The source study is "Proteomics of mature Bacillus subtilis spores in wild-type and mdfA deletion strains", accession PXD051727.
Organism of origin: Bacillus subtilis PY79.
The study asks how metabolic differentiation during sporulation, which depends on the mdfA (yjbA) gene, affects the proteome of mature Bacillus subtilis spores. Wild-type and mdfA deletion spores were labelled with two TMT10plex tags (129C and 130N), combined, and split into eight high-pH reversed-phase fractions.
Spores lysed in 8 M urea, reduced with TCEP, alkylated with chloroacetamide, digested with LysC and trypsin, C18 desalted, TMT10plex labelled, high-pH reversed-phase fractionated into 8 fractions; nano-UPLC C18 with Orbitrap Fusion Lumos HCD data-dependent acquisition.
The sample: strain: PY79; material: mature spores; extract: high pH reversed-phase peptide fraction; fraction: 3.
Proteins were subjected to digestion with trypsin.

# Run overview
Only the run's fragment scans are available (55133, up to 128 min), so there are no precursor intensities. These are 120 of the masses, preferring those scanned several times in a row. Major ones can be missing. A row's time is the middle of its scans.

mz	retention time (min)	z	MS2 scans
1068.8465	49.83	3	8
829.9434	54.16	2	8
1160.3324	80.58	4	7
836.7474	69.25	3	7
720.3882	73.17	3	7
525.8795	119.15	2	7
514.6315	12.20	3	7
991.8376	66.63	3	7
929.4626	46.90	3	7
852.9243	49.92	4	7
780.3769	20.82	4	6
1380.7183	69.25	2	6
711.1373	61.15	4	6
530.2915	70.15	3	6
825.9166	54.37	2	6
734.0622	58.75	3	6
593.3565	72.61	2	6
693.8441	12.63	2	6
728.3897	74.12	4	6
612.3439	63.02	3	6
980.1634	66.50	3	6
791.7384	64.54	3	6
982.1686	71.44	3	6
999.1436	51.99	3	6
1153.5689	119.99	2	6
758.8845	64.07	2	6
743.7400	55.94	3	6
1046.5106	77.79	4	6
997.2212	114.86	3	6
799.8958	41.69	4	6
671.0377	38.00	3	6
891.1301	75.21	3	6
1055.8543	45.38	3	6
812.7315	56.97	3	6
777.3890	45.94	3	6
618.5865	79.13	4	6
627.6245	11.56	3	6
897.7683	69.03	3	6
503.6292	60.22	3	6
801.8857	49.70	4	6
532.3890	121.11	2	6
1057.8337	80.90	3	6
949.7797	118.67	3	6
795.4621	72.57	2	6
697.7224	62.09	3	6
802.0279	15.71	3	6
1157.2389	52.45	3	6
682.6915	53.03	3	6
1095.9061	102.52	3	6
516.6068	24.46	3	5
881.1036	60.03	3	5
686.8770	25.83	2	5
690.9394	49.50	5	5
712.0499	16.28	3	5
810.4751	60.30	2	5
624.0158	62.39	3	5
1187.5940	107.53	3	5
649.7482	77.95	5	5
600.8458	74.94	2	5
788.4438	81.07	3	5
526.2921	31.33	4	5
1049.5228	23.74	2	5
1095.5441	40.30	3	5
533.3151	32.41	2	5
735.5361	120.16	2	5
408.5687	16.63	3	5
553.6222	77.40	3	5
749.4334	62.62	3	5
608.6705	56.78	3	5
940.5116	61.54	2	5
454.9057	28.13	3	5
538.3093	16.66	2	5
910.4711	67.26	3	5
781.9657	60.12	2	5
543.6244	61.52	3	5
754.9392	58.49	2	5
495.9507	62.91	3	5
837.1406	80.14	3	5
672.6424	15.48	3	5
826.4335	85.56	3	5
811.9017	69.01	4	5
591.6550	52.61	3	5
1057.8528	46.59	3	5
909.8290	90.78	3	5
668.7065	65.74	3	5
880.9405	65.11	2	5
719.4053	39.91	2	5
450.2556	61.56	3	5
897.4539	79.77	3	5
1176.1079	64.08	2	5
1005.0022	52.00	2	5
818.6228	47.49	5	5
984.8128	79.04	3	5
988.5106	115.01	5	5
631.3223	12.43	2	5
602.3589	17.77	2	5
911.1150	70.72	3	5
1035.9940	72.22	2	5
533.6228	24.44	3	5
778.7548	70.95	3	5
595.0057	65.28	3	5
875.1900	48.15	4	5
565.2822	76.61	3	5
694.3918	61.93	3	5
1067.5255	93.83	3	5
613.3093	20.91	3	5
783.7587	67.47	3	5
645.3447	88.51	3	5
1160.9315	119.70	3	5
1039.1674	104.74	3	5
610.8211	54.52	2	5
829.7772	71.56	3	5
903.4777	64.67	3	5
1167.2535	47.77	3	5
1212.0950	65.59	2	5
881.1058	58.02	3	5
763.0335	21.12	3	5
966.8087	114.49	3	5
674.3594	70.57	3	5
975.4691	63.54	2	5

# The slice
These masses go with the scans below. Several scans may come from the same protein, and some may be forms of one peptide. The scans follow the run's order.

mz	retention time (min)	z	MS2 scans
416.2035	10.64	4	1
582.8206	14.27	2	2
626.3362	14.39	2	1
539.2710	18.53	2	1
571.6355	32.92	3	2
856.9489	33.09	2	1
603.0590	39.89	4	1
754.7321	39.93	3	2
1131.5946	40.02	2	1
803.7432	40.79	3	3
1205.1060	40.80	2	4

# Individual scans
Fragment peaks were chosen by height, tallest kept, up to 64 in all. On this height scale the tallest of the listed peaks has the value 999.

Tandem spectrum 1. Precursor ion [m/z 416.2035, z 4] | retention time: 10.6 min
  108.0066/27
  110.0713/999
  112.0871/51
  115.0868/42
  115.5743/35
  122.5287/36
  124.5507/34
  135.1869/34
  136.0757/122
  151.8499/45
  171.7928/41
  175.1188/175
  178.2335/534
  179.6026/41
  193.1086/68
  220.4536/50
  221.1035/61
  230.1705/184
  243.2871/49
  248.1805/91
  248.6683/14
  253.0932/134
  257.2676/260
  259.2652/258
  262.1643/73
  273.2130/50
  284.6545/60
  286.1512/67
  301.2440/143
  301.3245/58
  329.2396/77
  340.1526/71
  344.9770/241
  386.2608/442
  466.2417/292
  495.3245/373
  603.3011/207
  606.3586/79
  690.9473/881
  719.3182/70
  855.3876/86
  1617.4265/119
Candidate: (+229.16)-VGHM(+15.99)HHDHYQR (99%)
Identified fragments:
  108.0066/27 unknown
  110.0713/999 imm. H
  112.0871/51 imm. R-NH3
  115.0868/42 unknown
  115.5743/35 unknown
  122.5287/36 unknown
  124.5507/34 unknown
  135.1869/34 unknown
  136.0757/122 imm. Y
  151.8499/45 unknown
  171.7928/41 unknown
  175.1188/175 y1
  178.2335/534 unknown
  179.6026/41 unknown
  193.1086/68 unknown
  220.4536/50 unknown
  221.1035/61 unknown
  230.1705/184 tag ion
  243.2871/49 unknown
  248.1805/91 unknown
  248.6683/14 unknown
  253.0932/134 int HD
  257.2676/260 unknown
  259.2652/258 unknown
  262.1643/73 b3(2+)
  273.2130/50 unknown
  284.6545/60 unknown
  286.1512/67 y2-NH3
  301.2440/143 a1
  301.3245/58 unknown
  329.2396/77 b1
  340.1526/71 unknown
  344.9770/241 unknown
  386.2608/442 b2
  466.2417/292 y3
  495.3245/373 a3
  603.3011/207 y4
  606.3586/79 b4-CH4SO
  690.9473/881 unknown
  719.3182/70 unknown
  855.3876/86 y6
  1617.4265/119 unknown

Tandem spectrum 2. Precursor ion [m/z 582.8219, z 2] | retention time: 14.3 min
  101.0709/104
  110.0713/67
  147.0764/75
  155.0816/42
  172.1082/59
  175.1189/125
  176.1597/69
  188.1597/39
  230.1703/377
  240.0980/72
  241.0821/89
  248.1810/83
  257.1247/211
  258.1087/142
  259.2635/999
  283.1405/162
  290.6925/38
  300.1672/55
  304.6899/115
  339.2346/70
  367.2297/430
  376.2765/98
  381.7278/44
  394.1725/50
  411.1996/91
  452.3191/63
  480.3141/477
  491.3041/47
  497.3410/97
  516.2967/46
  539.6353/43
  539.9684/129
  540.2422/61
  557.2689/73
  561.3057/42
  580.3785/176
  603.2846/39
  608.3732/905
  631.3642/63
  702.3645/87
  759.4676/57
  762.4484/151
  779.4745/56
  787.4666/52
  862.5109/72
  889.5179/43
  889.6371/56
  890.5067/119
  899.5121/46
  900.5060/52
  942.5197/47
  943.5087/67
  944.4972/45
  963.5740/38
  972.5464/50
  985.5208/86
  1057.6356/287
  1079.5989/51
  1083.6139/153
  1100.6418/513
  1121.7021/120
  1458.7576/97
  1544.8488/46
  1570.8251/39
Candidate: (+229.16)-HLQPGQQQ (99%)
Identified fragments:
  101.0709/104 imm. Q
  110.0713/67 imm. H
  147.0764/75 y1
  155.0816/42 unknown
  172.1082/59 unknown
  175.1189/125 unknown
  176.1597/69 unknown
  188.1597/39 unknown
  230.1703/377 tag ion
  240.0980/72 unknown
  241.0821/89 unknown
  248.1810/83 unknown
  257.1247/211 y2-H2O
  258.1087/142 y2-NH3
  259.2635/999 unknown
  283.1405/162 int QPG
  290.6925/38 unknown
  300.1672/55 unknown
  304.6899/115 unknown
  339.2346/70 a1
  367.2297/430 b1
  376.2765/98 unknown
  381.7278/44 b5(2+)
  394.1725/50 unknown
  411.1996/91 int QPGQ
  452.3191/63 a2
  480.3141/477 b2
  491.3041/47 unknown
  497.3410/97 unknown
  516.2967/46 unknown
  539.6353/43 unknown
  539.9684/129 unknown
  540.2422/61 y5-NH3
  557.2689/73 y5
  561.3057/42 unknown
  580.3785/176 a3
  603.2846/39 unknown
  608.3732/905 b3
  631.3642/63 unknown
  702.3645/87 unknown
  759.4676/57 unknown
  762.4484/151 b5
  779.4745/56 unknown
  787.4666/52 unknown
  862.5109/72 a6
  889.5179/43 unknown
  889.6371/56 unknown
  890.5067/119 b6
  899.5121/46 unknown
  900.5060/52 unknown
  942.5197/47 unknown
  943.5087/67 unknown
  944.4972/45 unknown
  963.5740/38 unknown
  972.5464/50 unknown
  985.5208/86 unknown
  1057.6356/287 unknown
  1079.5989/51 unknown
  1083.6139/153 unknown
  1100.6418/513 unknown
  1121.7021/120 unknown
  1458.7576/97 unknown
  1544.8488/46 unknown
  1570.8251/39 unknown

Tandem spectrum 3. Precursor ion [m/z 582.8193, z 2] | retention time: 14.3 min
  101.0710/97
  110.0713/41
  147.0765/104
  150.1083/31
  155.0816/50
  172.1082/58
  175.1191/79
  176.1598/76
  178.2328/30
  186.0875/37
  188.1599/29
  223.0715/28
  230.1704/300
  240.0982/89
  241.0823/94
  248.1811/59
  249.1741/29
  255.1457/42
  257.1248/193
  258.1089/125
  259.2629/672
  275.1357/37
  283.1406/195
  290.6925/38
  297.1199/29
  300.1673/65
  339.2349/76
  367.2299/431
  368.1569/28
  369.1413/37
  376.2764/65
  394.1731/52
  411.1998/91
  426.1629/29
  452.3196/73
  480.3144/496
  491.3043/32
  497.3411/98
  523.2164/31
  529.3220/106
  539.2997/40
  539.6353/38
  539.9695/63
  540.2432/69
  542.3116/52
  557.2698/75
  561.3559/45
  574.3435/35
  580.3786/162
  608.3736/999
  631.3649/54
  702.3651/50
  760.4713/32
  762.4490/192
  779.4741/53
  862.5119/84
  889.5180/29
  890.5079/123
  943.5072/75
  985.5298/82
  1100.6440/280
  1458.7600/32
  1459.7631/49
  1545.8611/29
The same precursor as scan 2 and at about the same time. Shared peaks include that scan's b1, b2, b3, b5, b6, y1 and y5.
Candidate: (+229.16)-HLQPGQQQ (98%)
Identified fragments:
  101.0710/97 imm. Q
  110.0713/41 imm. H
  147.0765/104 y1
  150.1083/31 unknown
  155.0816/50 int PG
  172.1082/58 unknown
  175.1191/79 unknown
  176.1598/76 unknown
  178.2328/30 unknown
  186.0875/37 int GQ
  188.1599/29 unknown
  223.0715/28 unknown
  230.1704/300 tag ion
  240.0982/89 unknown
  241.0823/94 unknown
  248.1811/59 unknown
  249.1741/29 unknown
  255.1457/42 unknown
  257.1248/193 y2-H2O
  258.1089/125 y2-NH3
  259.2629/672 unknown
  275.1357/37 y2
  283.1406/195 int QPG
  290.6925/38 unknown
  297.1199/29 unknown
  300.1673/65 unknown
  339.2349/76 a1
  367.2299/431 b1
  368.1569/28 unknown
  369.1413/37 unknown
  376.2764/65 unknown
  394.1731/52 unknown
  411.1998/91 int QPGQ
  426.1629/29 unknown
  452.3196/73 a2
  480.3144/496 b2
  491.3043/32 unknown
  497.3411/98 unknown
  523.2164/31 unknown
  529.3220/106 unknown
  539.2997/40 unknown
  539.6353/38 unknown
  539.9695/63 unknown
  540.2432/69 y5-NH3
  542.3116/52 unknown
  557.2698/75 y5
  561.3559/45 unknown
  574.3435/35 unknown
  580.3786/162 a3
  608.3736/999 b3
  631.3649/54 unknown
  702.3651/50 unknown
  760.4713/32 unknown
  762.4490/192 b5
  779.4741/53 unknown
  862.5119/84 a6
  889.5180/29 unknown
  890.5079/123 b6
  943.5072/75 unknown
  985.5298/82 unknown
  1100.6440/280 unknown
  1458.7600/32 unknown
  1459.7631/49 unknown
  1545.8611/29 unknown

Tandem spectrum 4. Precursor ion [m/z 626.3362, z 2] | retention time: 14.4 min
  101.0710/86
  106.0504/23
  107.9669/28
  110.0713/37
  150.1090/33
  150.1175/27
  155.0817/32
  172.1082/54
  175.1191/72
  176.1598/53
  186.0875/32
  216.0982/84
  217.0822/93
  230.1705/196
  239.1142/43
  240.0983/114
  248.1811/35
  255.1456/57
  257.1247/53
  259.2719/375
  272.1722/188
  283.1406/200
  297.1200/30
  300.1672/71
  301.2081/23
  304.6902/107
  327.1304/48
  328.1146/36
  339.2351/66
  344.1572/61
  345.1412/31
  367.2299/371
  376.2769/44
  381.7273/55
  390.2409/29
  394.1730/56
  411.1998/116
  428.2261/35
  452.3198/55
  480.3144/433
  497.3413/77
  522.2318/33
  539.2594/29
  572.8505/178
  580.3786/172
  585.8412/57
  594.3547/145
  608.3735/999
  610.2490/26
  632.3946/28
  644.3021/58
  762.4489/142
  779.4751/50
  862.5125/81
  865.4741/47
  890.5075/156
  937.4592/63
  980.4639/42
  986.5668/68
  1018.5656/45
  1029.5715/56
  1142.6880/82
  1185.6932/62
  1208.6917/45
Against scan 2, the neutral mass is about 87.03 Da heavier. Recurring here: that scan's b1, b2, b3, b5, b5(2+) and b6. Moved by the same mass: scan 2's y5 to 644.3021 (y6 here).
Candidate: (+229.16)-HLQPGQQQS (99%)
Identified fragments:
  101.0710/86 imm. Q
  106.0504/23 y1
  107.9669/28 unknown
  110.0713/37 imm. H
  150.1090/33 unknown
  150.1175/27 unknown
  155.0817/32 int PG
  172.1082/54 unknown
  175.1191/72 unknown
  176.1598/53 unknown
  186.0875/32 int GQ
  216.0982/84 y2-H2O
  217.0822/93 y2-NH3
  230.1705/196 tag ion
  239.1142/43 unknown
  240.0983/114 unknown
  248.1811/35 unknown
  255.1456/57 unknown
  257.1247/53 int QQ
  259.2719/375 unknown
  272.1722/188 unknown
  283.1406/200 int QPG
  297.1200/30 unknown
  300.1672/71 unknown
  301.2081/23 unknown
  304.6902/107 unknown
  327.1304/48 unknown
  328.1146/36 unknown
  339.2351/66 a1
  344.1572/61 y3-H2O
  345.1412/31 y3-NH3
  367.2299/371 b1
  376.2769/44 unknown
  381.7273/55 b5(2+)
  390.2409/29 unknown
  394.1730/56 unknown
  411.1998/116 int QPGQ
  428.2261/35 unknown
  452.3198/55 a2
  480.3144/433 b2
  497.3413/77 unknown
  522.2318/33 unknown
  539.2594/29 int PGQQQ
  572.8505/178 unknown
  580.3786/172 a3
  585.8412/57 unknown
  594.3547/145 unknown
  608.3735/999 b3
  610.2490/26 unknown
  632.3946/28 unknown
  644.3021/58 y6
  762.4489/142 b5
  779.4751/50 unknown
  862.5125/81 a6
  865.4741/47 unknown
  890.5075/156 b6
  937.4592/63 unknown
  980.4639/42 unknown
  986.5668/68 unknown
  1018.5656/45 b7
  1029.5715/56 unknown
  1142.6880/82 unknown
  1185.6932/62 unknown
  1208.6917/45 unknown

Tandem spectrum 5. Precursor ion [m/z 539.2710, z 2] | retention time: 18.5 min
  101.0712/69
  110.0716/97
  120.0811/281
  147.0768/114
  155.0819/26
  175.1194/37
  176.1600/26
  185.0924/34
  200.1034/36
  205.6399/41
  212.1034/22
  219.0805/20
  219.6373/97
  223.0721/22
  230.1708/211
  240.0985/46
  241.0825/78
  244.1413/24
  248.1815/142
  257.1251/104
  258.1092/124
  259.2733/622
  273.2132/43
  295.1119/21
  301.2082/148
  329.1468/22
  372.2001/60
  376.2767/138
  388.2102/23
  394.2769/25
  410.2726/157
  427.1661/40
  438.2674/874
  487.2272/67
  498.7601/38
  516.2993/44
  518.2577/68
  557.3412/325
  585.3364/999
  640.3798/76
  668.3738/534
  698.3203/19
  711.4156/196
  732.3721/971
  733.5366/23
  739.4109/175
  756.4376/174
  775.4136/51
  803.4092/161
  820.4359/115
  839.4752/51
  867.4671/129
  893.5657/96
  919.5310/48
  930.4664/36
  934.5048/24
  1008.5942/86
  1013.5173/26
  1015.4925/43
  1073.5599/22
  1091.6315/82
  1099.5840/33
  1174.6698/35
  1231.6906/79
Candidate: (+229.16)-AHFM(+15.99)AQQ (99%)
Identified fragments:
  101.0712/69 imm. Q
  110.0716/97 imm. H
  120.0811/281 imm. F
  147.0768/114 y1
  155.0819/26 unknown
  175.1194/37 unknown
  176.1600/26 unknown
  185.0924/34 unknown
  200.1034/36 int AQ
  205.6399/41 unknown
  212.1034/22 unknown
  219.0805/20 int M(+15.99)A
  219.6373/97 unknown
  223.0721/22 unknown
  230.1708/211 tag ion
  240.0985/46 unknown
  241.0825/78 unknown
  244.1413/24 unknown
  248.1815/142 unknown
  257.1251/104 y2-H2O
  258.1092/124 y2-NH3
  259.2733/622 unknown
  273.2132/43 a1
  295.1119/21 int FM(+15.99)
  301.2082/148 b1
  329.1468/22 y3-NH3
  372.2001/60 unknown
  376.2767/138 unknown
  388.2102/23 unknown
  394.2769/25 unknown
  410.2726/157 a2
  427.1661/40 unknown
  438.2674/874 b2
  487.2272/67 unknown
  498.7601/38 unknown
  516.2993/44 unknown
  518.2577/68 unknown
  557.3412/325 a3
  585.3364/999 b3
  640.3798/76 unknown
  668.3738/534 b4-CH4SO
  698.3203/19 unknown
  711.4156/196 unknown
  732.3721/971 b4
  733.5366/23 unknown
  739.4109/175 b5-CH4SO
  756.4376/174 unknown
  775.4136/51 a5
  803.4092/161 b5
  820.4359/115 unknown
  839.4752/51 unknown
  867.4671/129 b6-CH4SO
  893.5657/96 unknown
  919.5310/48 unknown
  930.4664/36 unknown
  934.5048/24 unknown
  1008.5942/86 unknown
  1013.5173/26 unknown
  1015.4925/43 unknown
  1073.5599/22 unknown
  1091.6315/82 unknown
  1099.5840/33 unknown
  1174.6698/35 unknown
  1231.6906/79 unknown

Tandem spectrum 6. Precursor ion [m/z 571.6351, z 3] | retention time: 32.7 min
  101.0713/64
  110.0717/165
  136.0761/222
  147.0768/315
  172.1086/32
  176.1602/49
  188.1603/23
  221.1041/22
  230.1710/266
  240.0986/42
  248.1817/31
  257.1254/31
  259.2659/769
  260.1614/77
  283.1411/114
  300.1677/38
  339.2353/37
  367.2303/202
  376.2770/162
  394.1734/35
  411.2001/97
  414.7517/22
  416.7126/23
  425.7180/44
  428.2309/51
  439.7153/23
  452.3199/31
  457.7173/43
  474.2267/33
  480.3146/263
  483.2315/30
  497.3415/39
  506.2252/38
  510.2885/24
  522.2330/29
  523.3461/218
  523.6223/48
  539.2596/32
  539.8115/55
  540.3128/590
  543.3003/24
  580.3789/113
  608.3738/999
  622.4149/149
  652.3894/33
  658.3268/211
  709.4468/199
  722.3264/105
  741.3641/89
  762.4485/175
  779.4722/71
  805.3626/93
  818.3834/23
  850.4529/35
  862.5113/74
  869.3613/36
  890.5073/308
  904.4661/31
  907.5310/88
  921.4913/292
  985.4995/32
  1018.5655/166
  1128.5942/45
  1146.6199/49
Compared with scan 4, the neutral mass is about 461.23 Da heavier. Shared peaks include that scan's b1, b2, b3, b5, b6 and b7.
Candidate: (+229.16)-HLQPGQQQSGYIQ (99%)
Identified fragments:
  101.0713/64 imm. Q
  110.0717/165 imm. H
  136.0761/222 imm. Y
  147.0768/315 y1
  172.1086/32 unknown
  176.1602/49 unknown
  188.1603/23 unknown
  221.1041/22 unknown
  230.1710/266 tag ion
  240.0986/42 unknown
  248.1817/31 unknown
  257.1254/31 int QQ
  259.2659/769 unknown
  260.1614/77 y2
  283.1411/114 int QPG
  300.1677/38 unknown
  339.2353/37 a1
  367.2303/202 b1
  376.2770/162 unknown
  394.1734/35 unknown
  411.2001/97 int QPGQ
  414.7517/22 unknown
  416.7126/23 unknown
  425.7180/44 unknown
  428.2309/51 unknown
  439.7153/23 unknown
  452.3199/31 a2
  457.7173/43 unknown
  474.2267/33 unknown
  480.3146/263 b2
  483.2315/30 unknown
  497.3415/39 unknown
  506.2252/38 unknown
  510.2885/24 unknown
  522.2330/29 unknown
  523.3461/218 unknown
  523.6223/48 unknown
  539.2596/32 int PGQQQ
  539.8115/55 unknown
  540.3128/590 unknown
  543.3003/24 unknown
  580.3789/113 a3
  608.3738/999 b3
  622.4149/149 unknown
  652.3894/33 unknown
  658.3268/211 unknown
  709.4468/199 unknown
  722.3264/105 unknown
  741.3641/89 unknown
  762.4485/175 b5
  779.4722/71 unknown
  805.3626/93 unknown
  818.3834/23 unknown
  850.4529/35 unknown
  862.5113/74 a6
  869.3613/36 unknown
  890.5073/308 b6
  904.4661/31 unknown
  907.5310/88 unknown
  921.4913/292 unknown
  985.4995/32 unknown
  1018.5655/166 b7
  1128.5942/45 unknown
  1146.6199/49 b8
Likely interfering peptide: (+229.16)-TM(+15.99)EDM(+15.99)HSVFK(+229.16), 3+, precursor 572.29. Ions: 376.2770 [y1] | 523.3461 [y2] | 622.4149 [y3] | 709.4468 [y4] | 722.3264 [b4] | 869.3613 [b5]

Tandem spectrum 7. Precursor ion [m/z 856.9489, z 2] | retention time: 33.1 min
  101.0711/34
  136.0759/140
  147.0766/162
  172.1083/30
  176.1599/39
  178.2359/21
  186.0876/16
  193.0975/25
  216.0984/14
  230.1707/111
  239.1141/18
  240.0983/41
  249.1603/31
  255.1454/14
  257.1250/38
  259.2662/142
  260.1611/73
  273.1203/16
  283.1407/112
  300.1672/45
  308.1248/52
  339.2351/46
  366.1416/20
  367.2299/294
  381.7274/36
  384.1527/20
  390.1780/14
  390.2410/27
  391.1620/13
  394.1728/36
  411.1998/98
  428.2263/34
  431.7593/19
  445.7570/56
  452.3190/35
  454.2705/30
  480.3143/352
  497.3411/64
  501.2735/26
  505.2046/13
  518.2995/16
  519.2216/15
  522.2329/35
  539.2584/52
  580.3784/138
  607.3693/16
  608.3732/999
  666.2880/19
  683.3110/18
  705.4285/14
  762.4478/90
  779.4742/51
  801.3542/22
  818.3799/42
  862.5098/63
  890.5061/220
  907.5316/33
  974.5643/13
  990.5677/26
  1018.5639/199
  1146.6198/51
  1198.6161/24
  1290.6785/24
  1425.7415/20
The same neutral mass as scan 6, in a different charge state and at about the same time. The peaks in common include that scan's b2, b3, b5, b6, b7, b8, y1 and y2.
Candidate: (+229.16)-HLQPGQQQSGYIQ (99%)
Identified fragments:
  101.0711/34 imm. Q
  136.0759/140 imm. Y
  147.0766/162 y1
  172.1083/30 unknown
  176.1599/39 unknown
  178.2359/21 unknown
  186.0876/16 int GQ
  193.0975/25 unknown
  216.0984/14 int QS
  230.1707/111 tag ion
  239.1141/18 unknown
  240.0983/41 unknown
  249.1603/31 unknown
  255.1454/14 unknown
  257.1250/38 int QQ
  259.2662/142 unknown
  260.1611/73 y2
  273.1203/16 int QSG
  283.1407/112 int QPG
  300.1672/45 unknown
  308.1248/52 int SGY
  339.2351/46 a1
  366.1416/20 unknown
  367.2299/294 b1
  381.7274/36 unknown
  384.1527/20 unknown
  390.1780/14 unknown
  390.2410/27 unknown
  391.1620/13 unknown
  394.1728/36 unknown
  411.1998/98 int QPGQ
  428.2263/34 unknown
  431.7593/19 unknown
  445.7570/56 b6(2+)
  452.3190/35 a2
  454.2705/30 unknown
  480.3143/352 b2
  497.3411/64 unknown
  501.2735/26 b7-NH3(2+)
  505.2046/13 unknown
  518.2995/16 unknown
  519.2216/15 unknown
  522.2329/35 unknown
  539.2584/52 int PGQQQ
  580.3784/138 a3
  607.3693/16 unknown
  608.3732/999 b3
  666.2880/19 unknown
  683.3110/18 unknown
  705.4285/14 b4
  762.4478/90 b5
  779.4742/51 unknown
  801.3542/22 unknown
  818.3799/42 unknown
  862.5098/63 a6
  890.5061/220 b6
  907.5316/33 unknown
  974.5643/13 unknown
  990.5677/26 a7
  1018.5639/199 b7
  1146.6198/51 b8
  1198.6161/24 unknown
  1290.6785/24 b10
  1425.7415/20 unknown

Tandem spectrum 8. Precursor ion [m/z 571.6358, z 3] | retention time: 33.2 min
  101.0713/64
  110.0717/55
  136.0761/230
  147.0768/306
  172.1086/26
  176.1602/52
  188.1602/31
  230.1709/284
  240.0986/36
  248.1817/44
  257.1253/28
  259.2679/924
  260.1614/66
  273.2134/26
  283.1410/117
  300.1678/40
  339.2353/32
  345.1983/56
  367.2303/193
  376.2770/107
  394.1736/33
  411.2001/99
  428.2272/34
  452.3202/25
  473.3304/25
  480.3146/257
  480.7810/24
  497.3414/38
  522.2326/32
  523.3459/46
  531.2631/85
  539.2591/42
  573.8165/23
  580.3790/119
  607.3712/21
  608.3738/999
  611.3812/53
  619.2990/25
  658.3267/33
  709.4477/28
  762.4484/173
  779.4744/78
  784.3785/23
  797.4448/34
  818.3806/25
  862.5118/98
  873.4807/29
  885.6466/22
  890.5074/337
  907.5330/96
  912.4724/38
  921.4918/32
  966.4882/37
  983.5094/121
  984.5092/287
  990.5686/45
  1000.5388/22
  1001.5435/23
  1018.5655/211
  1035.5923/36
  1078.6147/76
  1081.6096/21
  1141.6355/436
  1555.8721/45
Same precursor as scan 6 and at about the same time. Recurring here: that scan's b1, b2, b3, b5, b6, b7, y1 and y2.
Candidate: (+229.16)-HLQPGQQQSGYIQ (99%)
Identified fragments:
  101.0713/64 imm. Q
  110.0717/55 imm. H
  136.0761/230 imm. Y
  147.0768/306 y1
  172.1086/26 unknown
  176.1602/52 unknown
  188.1602/31 unknown
  230.1709/284 tag ion
  240.0986/36 unknown
  248.1817/44 unknown
  257.1253/28 int QQ
  259.2679/924 unknown
  260.1614/66 y2
  273.2134/26 unknown
  283.1410/117 int QPG
  300.1678/40 unknown
  339.2353/32 a1
  345.1983/56 unknown
  367.2303/193 b1
  376.2770/107 unknown
  394.1736/33 unknown
  411.2001/99 int QPGQ
  428.2272/34 unknown
  452.3202/25 a2
  473.3304/25 unknown
  480.3146/257 b2
  480.7810/24 unknown
  497.3414/38 unknown
  522.2326/32 unknown
  523.3459/46 unknown
  531.2631/85 unknown
  539.2591/42 int PGQQQ
  573.8165/23 b8(2+)
  580.3790/119 a3
  607.3712/21 unknown
  608.3738/999 b3
  611.3812/53 unknown
  619.2990/25 unknown
  658.3267/33 unknown
  709.4477/28 unknown
  762.4484/173 b5
  779.4744/78 unknown
  784.3785/23 unknown
  797.4448/34 unknown
  818.3806/25 unknown
  862.5118/98 a6
  873.4807/29 b6-NH3
  885.6466/22 unknown
  890.5074/337 b6
  907.5330/96 unknown
  912.4724/38 unknown
  921.4918/32 unknown
  966.4882/37 unknown
  983.5094/121 unknown
  984.5092/287 unknown
  990.5686/45 a7
  1000.5388/22 unknown
  1001.5435/23 b7-NH3
  1018.5655/211 b7
  1035.5923/36 unknown
  1078.6147/76 unknown
  1081.6096/21 unknown
  1141.6355/436 unknown
  1555.8721/45 unknown

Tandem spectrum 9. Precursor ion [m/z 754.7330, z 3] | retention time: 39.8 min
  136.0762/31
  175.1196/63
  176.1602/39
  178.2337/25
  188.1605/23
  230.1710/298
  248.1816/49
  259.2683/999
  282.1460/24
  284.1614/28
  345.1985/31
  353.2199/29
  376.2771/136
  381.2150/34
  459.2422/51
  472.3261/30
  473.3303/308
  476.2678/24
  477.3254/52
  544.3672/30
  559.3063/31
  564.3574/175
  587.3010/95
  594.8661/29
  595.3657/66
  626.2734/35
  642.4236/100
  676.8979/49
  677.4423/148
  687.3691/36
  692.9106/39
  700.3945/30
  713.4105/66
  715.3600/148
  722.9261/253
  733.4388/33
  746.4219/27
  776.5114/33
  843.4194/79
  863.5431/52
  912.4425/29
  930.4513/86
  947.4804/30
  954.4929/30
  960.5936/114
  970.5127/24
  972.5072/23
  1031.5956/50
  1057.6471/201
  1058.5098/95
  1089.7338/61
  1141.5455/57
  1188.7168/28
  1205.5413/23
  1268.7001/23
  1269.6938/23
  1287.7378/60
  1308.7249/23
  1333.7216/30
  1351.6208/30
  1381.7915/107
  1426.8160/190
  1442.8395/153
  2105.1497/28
Candidate: (+229.16)-DNQQQSQM(+15.99)PPSVISTK(+229.16) (99%)
Identified fragments:
  136.0762/31 unknown
  175.1196/63 unknown
  176.1602/39 unknown
  178.2337/25 unknown
  188.1605/23 unknown
  230.1710/298 tag ion
  248.1816/49 unknown
  259.2683/999 unknown
  282.1460/24 int PPS
  284.1614/28 int PSV
  345.1985/31 b1
  353.2199/29 unknown
  376.2771/136 y1
  381.2150/34 int PPSV
  459.2422/51 b2
  472.3261/30 unknown
  473.3303/308 unknown
  476.2678/24 unknown
  477.3254/52 y2
  544.3672/30 unknown
  559.3063/31 a3
  564.3574/175 y3
  587.3010/95 b3
  594.8661/29 unknown
  595.3657/66 unknown
  626.2734/35 unknown
  642.4236/100 unknown
  676.8979/49 unknown
  677.4423/148 y4
  687.3691/36 a4
  692.9106/39 unknown
  700.3945/30 unknown
  713.4105/66 unknown
  715.3600/148 b4
  722.9261/253 unknown
  733.4388/33 unknown
  746.4219/27 unknown
  776.5114/33 y5
  843.4194/79 b5
  863.5431/52 y6
  912.4425/29 b6-H2O
  930.4513/86 b6
  947.4804/30 unknown
  954.4929/30 unknown
  960.5936/114 y7
  970.5127/24 unknown
  972.5072/23 unknown
  1031.5956/50 unknown
  1057.6471/201 y8
  1058.5098/95 b7
  1089.7338/61 unknown
  1141.5455/57 b8-CH4SO
  1188.7168/28 unknown
  1205.5413/23 b8
  1268.7001/23 unknown
  1269.6938/23 unknown
  1287.7378/60 unknown
  1308.7249/23 unknown
  1333.7216/30 unknown
  1351.6208/30 unknown
  1381.7915/107 unknown
  1426.8160/190 unknown
  1442.8395/153 unknown
  2105.1497/28 unknown

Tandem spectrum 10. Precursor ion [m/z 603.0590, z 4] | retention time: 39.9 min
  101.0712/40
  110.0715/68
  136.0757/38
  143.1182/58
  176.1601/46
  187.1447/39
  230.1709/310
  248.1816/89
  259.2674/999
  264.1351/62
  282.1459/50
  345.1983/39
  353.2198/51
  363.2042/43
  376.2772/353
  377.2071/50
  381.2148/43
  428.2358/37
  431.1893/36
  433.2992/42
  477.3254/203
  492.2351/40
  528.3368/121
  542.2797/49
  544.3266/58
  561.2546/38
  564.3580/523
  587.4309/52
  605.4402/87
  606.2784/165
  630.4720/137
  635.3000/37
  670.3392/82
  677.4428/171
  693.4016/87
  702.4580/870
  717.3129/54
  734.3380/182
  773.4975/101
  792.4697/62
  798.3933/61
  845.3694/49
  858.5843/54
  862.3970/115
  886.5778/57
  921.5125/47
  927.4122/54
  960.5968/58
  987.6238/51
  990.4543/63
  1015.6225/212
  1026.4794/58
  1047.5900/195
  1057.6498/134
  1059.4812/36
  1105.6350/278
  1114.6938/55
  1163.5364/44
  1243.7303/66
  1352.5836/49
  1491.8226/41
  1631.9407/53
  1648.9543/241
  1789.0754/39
Against scan 9, the neutral mass is about 147.03 Da heavier. Recurring here: scan 9's y1, y2, y3, y4, y7 and y8. Moved by the same mass: scan 9's b1 to 492.2351 (b2 here), b2 to 606.2784 (b3 here), b3 to 734.3380 (b4 here), b4 to 862.3970 (b5 here), b5 to 990.4543 (b6 here).
Candidate: (+229.16)-M(+15.99)DNQQQSQM(+15.99)PPSVISTK(+229.16) (99%)
Identified fragments:
  101.0712/40 imm. Q
  110.0715/68 unknown
  136.0757/38 unknown
  143.1182/58 unknown
  176.1601/46 unknown
  187.1447/39 unknown
  230.1709/310 tag ion
  248.1816/89 unknown
  259.2674/999 unknown
  264.1351/62 int PPS-H2O
  282.1459/50 int PPS
  345.1983/39 unknown
  353.2198/51 unknown
  363.2042/43 unknown
  376.2772/353 y1
  377.2071/50 b1
  381.2148/43 int PPSV
  428.2358/37 b2-CH4SO
  431.1893/36 unknown
  433.2992/42 unknown
  477.3254/203 y2
  492.2351/40 b2
  528.3368/121 unknown
  542.2797/49 b3-CH4SO
  544.3266/58 unknown
  561.2546/38 unknown
  564.3580/523 y3
  587.4309/52 unknown
  605.4402/87 unknown
  606.2784/165 b3
  630.4720/137 unknown
  635.3000/37 unknown
  670.3392/82 b4-CH4SO
  677.4428/171 y4
  693.4016/87 unknown
  702.4580/870 unknown
  717.3129/54 b4-NH3
  734.3380/182 b4
  773.4975/101 unknown
  792.4697/62 unknown
  798.3933/61 b5-CH4SO
  845.3694/49 b5-NH3
  858.5843/54 unknown
  862.3970/115 b5
  886.5778/57 unknown
  921.5125/47 unknown
  927.4122/54 unknown
  960.5968/58 y7
  987.6238/51 unknown
  990.4543/63 b6
  1015.6225/212 unknown
  1026.4794/58 unknown
  1047.5900/195 unknown
  1057.6498/134 y8
  1059.4812/36 b7-H2O
  1105.6350/278 unknown
  1114.6938/55 unknown
  1163.5364/44 unknown
  1243.7303/66 unknown
  1352.5836/49 b9
  1491.8226/41 unknown
  1631.9407/53 unknown
  1648.9543/241 unknown
  1789.0754/39 unknown
Likely interfering peptide: (+229.16)-K(+229.16)DAIEVESTK(+229.16), 3+, precursor 603.03. Ions: 693.4016 [y4] | 702.4580 [b2] | 773.4975 [b3] | 792.4697 [y5] | 886.5778 [b4] | 921.5125 [y6] | 1015.6225 [b5] | 1105.6350 [y8] | 1114.6938 [b6] | 1243.7303 [b7]

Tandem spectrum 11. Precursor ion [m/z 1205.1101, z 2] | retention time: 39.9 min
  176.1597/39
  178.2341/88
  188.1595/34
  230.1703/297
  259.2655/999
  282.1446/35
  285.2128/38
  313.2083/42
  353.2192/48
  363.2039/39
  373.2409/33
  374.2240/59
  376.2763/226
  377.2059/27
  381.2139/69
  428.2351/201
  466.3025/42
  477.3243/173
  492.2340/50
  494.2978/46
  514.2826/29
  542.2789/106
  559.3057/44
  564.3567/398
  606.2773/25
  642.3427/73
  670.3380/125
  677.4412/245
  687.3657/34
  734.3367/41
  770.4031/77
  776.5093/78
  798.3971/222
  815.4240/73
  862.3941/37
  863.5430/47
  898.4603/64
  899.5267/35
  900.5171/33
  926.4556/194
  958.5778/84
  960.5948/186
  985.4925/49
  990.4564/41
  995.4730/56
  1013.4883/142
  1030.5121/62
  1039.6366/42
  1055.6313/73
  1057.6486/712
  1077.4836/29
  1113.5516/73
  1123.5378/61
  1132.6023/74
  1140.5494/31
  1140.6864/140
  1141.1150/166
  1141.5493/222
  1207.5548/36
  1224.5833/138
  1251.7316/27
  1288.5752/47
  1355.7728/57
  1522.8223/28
Same neutral mass as scan 10, at another charge and at about the same time. Recurring here: scan 10's b5, b6, y1, y2, y3, y4, y7 and y8.
Candidate: (+229.16)-M(+15.99)DNQQQSQM(+15.99)PPSVISTK(+229.16) (99%)
Identified fragments:
  176.1597/39 unknown
  178.2341/88 unknown
  188.1595/34 unknown
  230.1703/297 tag ion
  259.2655/999 unknown
  282.1446/35 int PPS
  285.2128/38 unknown
  313.2083/42 unknown
  353.2192/48 unknown
  363.2039/39 unknown
  373.2409/33 unknown
  374.2240/59 unknown
  376.2763/226 y1
  377.2059/27 b1
  381.2139/69 int PPSV
  428.2351/201 b2-CH4SO
  466.3025/42 unknown
  477.3243/173 y2
  492.2340/50 b2
  494.2978/46 int PPSVI
  514.2826/29 unknown
  542.2789/106 b3-CH4SO
  559.3057/44 unknown
  564.3567/398 y3
  606.2773/25 b3
  642.3427/73 unknown
  670.3380/125 b4-CH4SO
  677.4412/245 y4
  687.3657/34 unknown
  734.3367/41 b4
  770.4031/77 unknown
  776.5093/78 y5
  798.3971/222 b5-CH4SO
  815.4240/73 unknown
  862.3941/37 b5
  863.5430/47 y6
  898.4603/64 unknown
  899.5267/35 unknown
  900.5171/33 unknown
  926.4556/194 b6-CH4SO
  958.5778/84 unknown
  960.5948/186 y7
  985.4925/49 unknown
  990.4564/41 b6
  995.4730/56 unknown
  1013.4883/142 b7-CH4SO
  1030.5121/62 unknown
  1039.6366/42 y8-H2O
  1055.6313/73 unknown
  1057.6486/712 y8
  1077.4836/29 b7
  1113.5516/73 unknown
  1123.5378/61 unknown
  1132.6023/74 unknown
  1140.5494/31 unknown
  1140.6864/140 y9-CH4SO
  1141.1150/166 unknown
  1141.5493/222 b8-CH4SO
  1207.5548/36 unknown
  1224.5833/138 unknown
  1251.7316/27 unknown
  1288.5752/47 b9-CH4SO
  1355.7728/57 y11-CH4SO
  1522.8223/28 unknown

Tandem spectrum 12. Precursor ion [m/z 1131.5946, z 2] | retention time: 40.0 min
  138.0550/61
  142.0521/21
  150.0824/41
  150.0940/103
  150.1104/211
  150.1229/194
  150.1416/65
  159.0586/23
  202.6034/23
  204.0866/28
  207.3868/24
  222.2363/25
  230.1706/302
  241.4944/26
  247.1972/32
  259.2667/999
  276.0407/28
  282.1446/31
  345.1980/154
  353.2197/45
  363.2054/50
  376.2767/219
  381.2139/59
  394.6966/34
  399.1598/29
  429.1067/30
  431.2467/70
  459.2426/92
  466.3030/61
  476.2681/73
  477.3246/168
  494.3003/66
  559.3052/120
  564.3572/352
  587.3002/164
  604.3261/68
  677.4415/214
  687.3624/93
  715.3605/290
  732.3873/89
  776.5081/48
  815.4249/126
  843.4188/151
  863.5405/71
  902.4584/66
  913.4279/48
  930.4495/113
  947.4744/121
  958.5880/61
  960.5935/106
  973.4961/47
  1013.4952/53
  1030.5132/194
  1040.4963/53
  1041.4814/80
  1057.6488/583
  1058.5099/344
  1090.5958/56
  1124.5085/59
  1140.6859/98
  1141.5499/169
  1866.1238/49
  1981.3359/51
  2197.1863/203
The same neutral mass as scan 9, at another charge and at about the same time. The peaks in common include that scan's y1, y2, y3, y4, y5, y6, y7 and y8.
Candidate: (+229.16)-DNQQQSQM(+15.99)PPSVISTK(+229.16) (99%)
Identified fragments:
  138.0550/61 unknown
  142.0521/21 unknown
  150.0824/41 unknown
  150.0940/103 unknown
  150.1104/211 unknown
  150.1229/194 unknown
  150.1416/65 unknown
  159.0586/23 unknown
  202.6034/23 unknown
  204.0866/28 unknown
  207.3868/24 unknown
  222.2363/25 unknown
  230.1706/302 tag ion
  241.4944/26 unknown
  247.1972/32 unknown
  259.2667/999 unknown
  276.0407/28 unknown
  282.1446/31 int PPS
  345.1980/154 b1
  353.2197/45 unknown
  363.2054/50 unknown
  376.2767/219 y1
  381.2139/59 int PPSV
  394.6966/34 unknown
  399.1598/29 unknown
  429.1067/30 unknown
  431.2467/70 a2
  459.2426/92 b2
  466.3030/61 unknown
  476.2681/73 unknown
  477.3246/168 y2
  494.3003/66 int PPSVI
  559.3052/120 a3
  564.3572/352 y3
  587.3002/164 b3
  604.3261/68 unknown
  677.4415/214 y4
  687.3624/93 a4
  715.3605/290 b4
  732.3873/89 unknown
  776.5081/48 y5
  815.4249/126 a5
  843.4188/151 b5
  863.5405/71 y6
  902.4584/66 a6
  913.4279/48 b6-NH3
  930.4495/113 b6
  947.4744/121 unknown
  958.5880/61 unknown
  960.5935/106 y7
  973.4961/47 unknown
  1013.4952/53 unknown
  1030.5132/194 a7
  1040.4963/53 b7-H2O
  1041.4814/80 b7-NH3
  1057.6488/583 y8
  1058.5099/344 b7
  1090.5958/56 unknown
  1124.5085/59 unknown
  1140.6859/98 y9-CH4SO
  1141.5499/169 b8-CH4SO
  1866.1238/49 unknown
  1981.3359/51 unknown
  2197.1863/203 unknown

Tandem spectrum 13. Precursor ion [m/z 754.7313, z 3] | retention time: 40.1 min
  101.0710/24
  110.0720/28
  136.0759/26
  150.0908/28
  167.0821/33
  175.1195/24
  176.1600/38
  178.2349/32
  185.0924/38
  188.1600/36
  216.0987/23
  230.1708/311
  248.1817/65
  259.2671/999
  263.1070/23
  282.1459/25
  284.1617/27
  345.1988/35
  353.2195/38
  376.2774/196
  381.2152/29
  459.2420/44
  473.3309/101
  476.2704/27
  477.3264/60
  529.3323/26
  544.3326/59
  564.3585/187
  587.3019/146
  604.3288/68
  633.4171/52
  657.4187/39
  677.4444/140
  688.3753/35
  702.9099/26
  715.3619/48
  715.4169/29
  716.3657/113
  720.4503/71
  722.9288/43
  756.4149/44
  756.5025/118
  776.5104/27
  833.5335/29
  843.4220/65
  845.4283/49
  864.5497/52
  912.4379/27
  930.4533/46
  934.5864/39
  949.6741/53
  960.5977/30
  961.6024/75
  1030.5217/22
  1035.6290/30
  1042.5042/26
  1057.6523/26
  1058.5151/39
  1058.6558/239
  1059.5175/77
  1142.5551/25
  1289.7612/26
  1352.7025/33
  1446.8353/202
The same neutral mass as scan 12, in a different charge state and at about the same time. Shared peaks include that scan's b7, y1, y2, y3, y4, y5, y7 and y8.
Candidate: (+229.16)-DNQQQSQM(+15.99)PPSVISTK(+229.16) (99%)
Identified fragments:
  101.0710/24 imm. Q
  110.0720/28 unknown
  136.0759/26 unknown
  150.0908/28 unknown
  167.0821/33 unknown
  175.1195/24 unknown
  176.1600/38 unknown
  178.2349/32 unknown
  185.0924/38 unknown
  188.1600/36 unknown
  216.0987/23 unknown
  230.1708/311 tag ion
  248.1817/65 unknown
  259.2671/999 unknown
  263.1070/23 unknown
  282.1459/25 int PPS
  284.1617/27 int PSV
  345.1988/35 b1
  353.2195/38 unknown
  376.2774/196 y1
  381.2152/29 int PPSV
  459.2420/44 b2
  473.3309/101 unknown
  476.2704/27 unknown
  477.3264/60 y2
  529.3323/26 y8(2+)
  544.3326/59 unknown
  564.3585/187 y3
  587.3019/146 b3
  604.3288/68 unknown
  633.4171/52 unknown
  657.4187/39 unknown
  677.4444/140 y4
  688.3753/35 unknown
  702.9099/26 unknown
  715.3619/48 b4
  715.4169/29 unknown
  716.3657/113 unknown
  720.4503/71 unknown
  722.9288/43 unknown
  756.4149/44 unknown
  756.5025/118 unknown
  776.5104/27 y5
  833.5335/29 unknown
  843.4220/65 b5
  845.4283/49 unknown
  864.5497/52 unknown
  912.4379/27 b6-H2O
  930.4533/46 b6
  934.5864/39 unknown
  949.6741/53 unknown
  960.5977/30 y7
  961.6024/75 unknown
  1030.5217/22 a7
  1035.6290/30 unknown
  1042.5042/26 unknown
  1057.6523/26 y8
  1058.5151/39 b7
  1058.6558/239 unknown
  1059.5175/77 unknown
  1142.5551/25 unknown
  1289.7612/26 unknown
  1352.7025/33 unknown
  1446.8353/202 unknown

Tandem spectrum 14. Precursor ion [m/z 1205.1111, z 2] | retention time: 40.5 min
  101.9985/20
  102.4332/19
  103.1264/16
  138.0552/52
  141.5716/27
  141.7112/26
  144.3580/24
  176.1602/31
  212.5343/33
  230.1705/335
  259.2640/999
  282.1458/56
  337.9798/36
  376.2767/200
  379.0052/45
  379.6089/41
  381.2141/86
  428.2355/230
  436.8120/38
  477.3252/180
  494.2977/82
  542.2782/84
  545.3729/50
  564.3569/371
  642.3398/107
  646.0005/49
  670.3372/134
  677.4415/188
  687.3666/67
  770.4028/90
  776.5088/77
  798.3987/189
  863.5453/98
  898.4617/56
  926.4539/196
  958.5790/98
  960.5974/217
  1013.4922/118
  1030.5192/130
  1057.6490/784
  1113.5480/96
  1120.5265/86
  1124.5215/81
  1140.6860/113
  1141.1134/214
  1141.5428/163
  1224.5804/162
The same neutral mass as scan 10, at another charge. Recurring here: scan 10's y1, y2, y3, y4, y7 and y8.
Candidate: (+229.16)-M(+15.99)DNQQQSQM(+15.99)PPSVISTK(+229.16) (99%)
Identified fragments:
  101.9985/20 unknown
  102.4332/19 unknown
  103.1264/16 unknown
  138.0552/52 unknown
  141.5716/27 unknown
  141.7112/26 unknown
  144.3580/24 unknown
  176.1602/31 unknown
  212.5343/33 unknown
  230.1705/335 tag ion
  259.2640/999 unknown
  282.1458/56 int PPS
  337.9798/36 unknown
  376.2767/200 y1
  379.0052/45 unknown
  379.6089/41 unknown
  381.2141/86 int PPSV
  428.2355/230 b2-CH4SO
  436.8120/38 unknown
  477.3252/180 y2
  494.2977/82 int PPSVI
  542.2782/84 b3-CH4SO
  545.3729/50 unknown
  564.3569/371 y3
  642.3398/107 unknown
  646.0005/49 unknown
  670.3372/134 b4-CH4SO
  677.4415/188 y4
  687.3666/67 unknown
  770.4028/90 unknown
  776.5088/77 y5
  798.3987/189 b5-CH4SO
  863.5453/98 y6
  898.4617/56 unknown
  926.4539/196 b6-CH4SO
  958.5790/98 unknown
  960.5974/217 y7
  1013.4922/118 b7-CH4SO
  1030.5192/130 unknown
  1057.6490/784 y8
  1113.5480/96 unknown
  1120.5265/86 unknown
  1124.5215/81 unknown
  1140.6860/113 y9-CH4SO
  1141.1134/214 unknown
  1141.5428/163 b8-CH4SO
  1224.5804/162 unknown

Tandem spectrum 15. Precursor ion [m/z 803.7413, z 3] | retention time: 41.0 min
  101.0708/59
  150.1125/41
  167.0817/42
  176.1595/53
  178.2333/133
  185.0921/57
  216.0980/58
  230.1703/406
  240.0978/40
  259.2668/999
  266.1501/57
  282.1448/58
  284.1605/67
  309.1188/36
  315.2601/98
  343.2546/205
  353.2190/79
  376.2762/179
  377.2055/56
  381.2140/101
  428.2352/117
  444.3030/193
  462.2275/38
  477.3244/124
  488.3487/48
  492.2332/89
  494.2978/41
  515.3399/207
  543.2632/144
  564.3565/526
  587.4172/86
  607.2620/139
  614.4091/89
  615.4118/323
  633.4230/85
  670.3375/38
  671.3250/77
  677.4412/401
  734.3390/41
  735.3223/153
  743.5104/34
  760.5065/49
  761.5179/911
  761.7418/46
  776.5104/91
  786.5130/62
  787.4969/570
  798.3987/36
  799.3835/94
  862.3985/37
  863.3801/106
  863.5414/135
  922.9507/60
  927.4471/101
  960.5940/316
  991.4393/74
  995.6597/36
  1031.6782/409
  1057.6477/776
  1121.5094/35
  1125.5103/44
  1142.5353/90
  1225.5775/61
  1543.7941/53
Same neutral mass as scan 11, at another charge. The peaks in common include scan 11's y1, y2, y3, y4, y5, y6, y7 and y8.
Candidate: (+229.16)-M(+15.99)DNQQQSQM(+15.99)PPSVISTK(+229.16) (99%)
Identified fragments:
  101.0708/59 imm. Q
  150.1125/41 unknown
  167.0817/42 unknown
  176.1595/53 unknown
  178.2333/133 unknown
  185.0921/57 unknown
  216.0980/58 unknown
  230.1703/406 tag ion
  240.0978/40 unknown
  259.2668/999 unknown
  266.1501/57 int PSV-H2O
  282.1448/58 int PPS
  284.1605/67 int PSV
  309.1188/36 unknown
  315.2601/98 unknown
  343.2546/205 unknown
  353.2190/79 unknown
  376.2762/179 y1
  377.2055/56 b1
  381.2140/101 int PPSV
  428.2352/117 b2-CH4SO
  444.3030/193 unknown
  462.2275/38 unknown
  477.3244/124 y2
  488.3487/48 unknown
  492.2332/89 b2
  494.2978/41 int PPSVI
  515.3399/207 unknown
  543.2632/144 unknown
  564.3565/526 y3
  587.4172/86 unknown
  607.2620/139 unknown
  614.4091/89 unknown
  615.4118/323 unknown
  633.4230/85 unknown
  670.3375/38 b4-CH4SO
  671.3250/77 unknown
  677.4412/401 y4
  734.3390/41 b4
  735.3223/153 unknown
  743.5104/34 unknown
  760.5065/49 unknown
  761.5179/911 unknown
  761.7418/46 unknown
  776.5104/91 y5
  786.5130/62 unknown
  787.4969/570 unknown
  798.3987/36 b5-CH4SO
  799.3835/94 unknown
  862.3985/37 b5
  863.3801/106 unknown
  863.5414/135 y6
  922.9507/60 unknown
  927.4471/101 unknown
  960.5940/316 y7
  991.4393/74 unknown
  995.6597/36 unknown
  1031.6782/409 unknown
  1057.6477/776 y8
  1121.5094/35 unknown
  1125.5103/44 unknown
  1142.5353/90 unknown
  1225.5775/61 unknown
  1543.7941/53 unknown

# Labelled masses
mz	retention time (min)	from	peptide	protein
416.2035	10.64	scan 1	(+229.16)-VGHM(+15.99)HHDHYQR	yuzM
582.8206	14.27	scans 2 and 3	(+229.16)-HLQPGQQQ	yuzM
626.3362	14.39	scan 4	(+229.16)-HLQPGQQQS	yuzM
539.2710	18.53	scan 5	(+229.16)-AHFM(+15.99)AQQ	yuzM
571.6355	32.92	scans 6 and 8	(+229.16)-HLQPGQQQSGYIQ	yuzM
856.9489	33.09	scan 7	(+229.16)-HLQPGQQQSGYIQ	yuzM
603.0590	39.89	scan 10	(+229.16)-M(+15.99)DNQQQSQM(+15.99)PPSVISTK(+229.16)	yuzM
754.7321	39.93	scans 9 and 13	(+229.16)-DNQQQSQM(+15.99)PPSVISTK(+229.16)	yuzM
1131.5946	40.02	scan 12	(+229.16)-DNQQQSQM(+15.99)PPSVISTK(+229.16)	yuzM
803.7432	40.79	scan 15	(+229.16)-M(+15.99)DNQQQSQM(+15.99)PPSVISTK(+229.16)	yuzM
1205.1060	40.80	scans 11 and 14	(+229.16)-M(+15.99)DNQQQSQM(+15.99)PPSVISTK(+229.16)	yuzM

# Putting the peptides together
- Scans 1, 2, 3, 4, 5, 6, 7, 8, 9, 10, 11, 12, 13, 14 and 15: 7 peptides of Uncharacterized protein YuzM (yuzM, C0H3R1). These scans cover residues 1-17, 36-42, 55-65 and 69-81 of its 81 residues.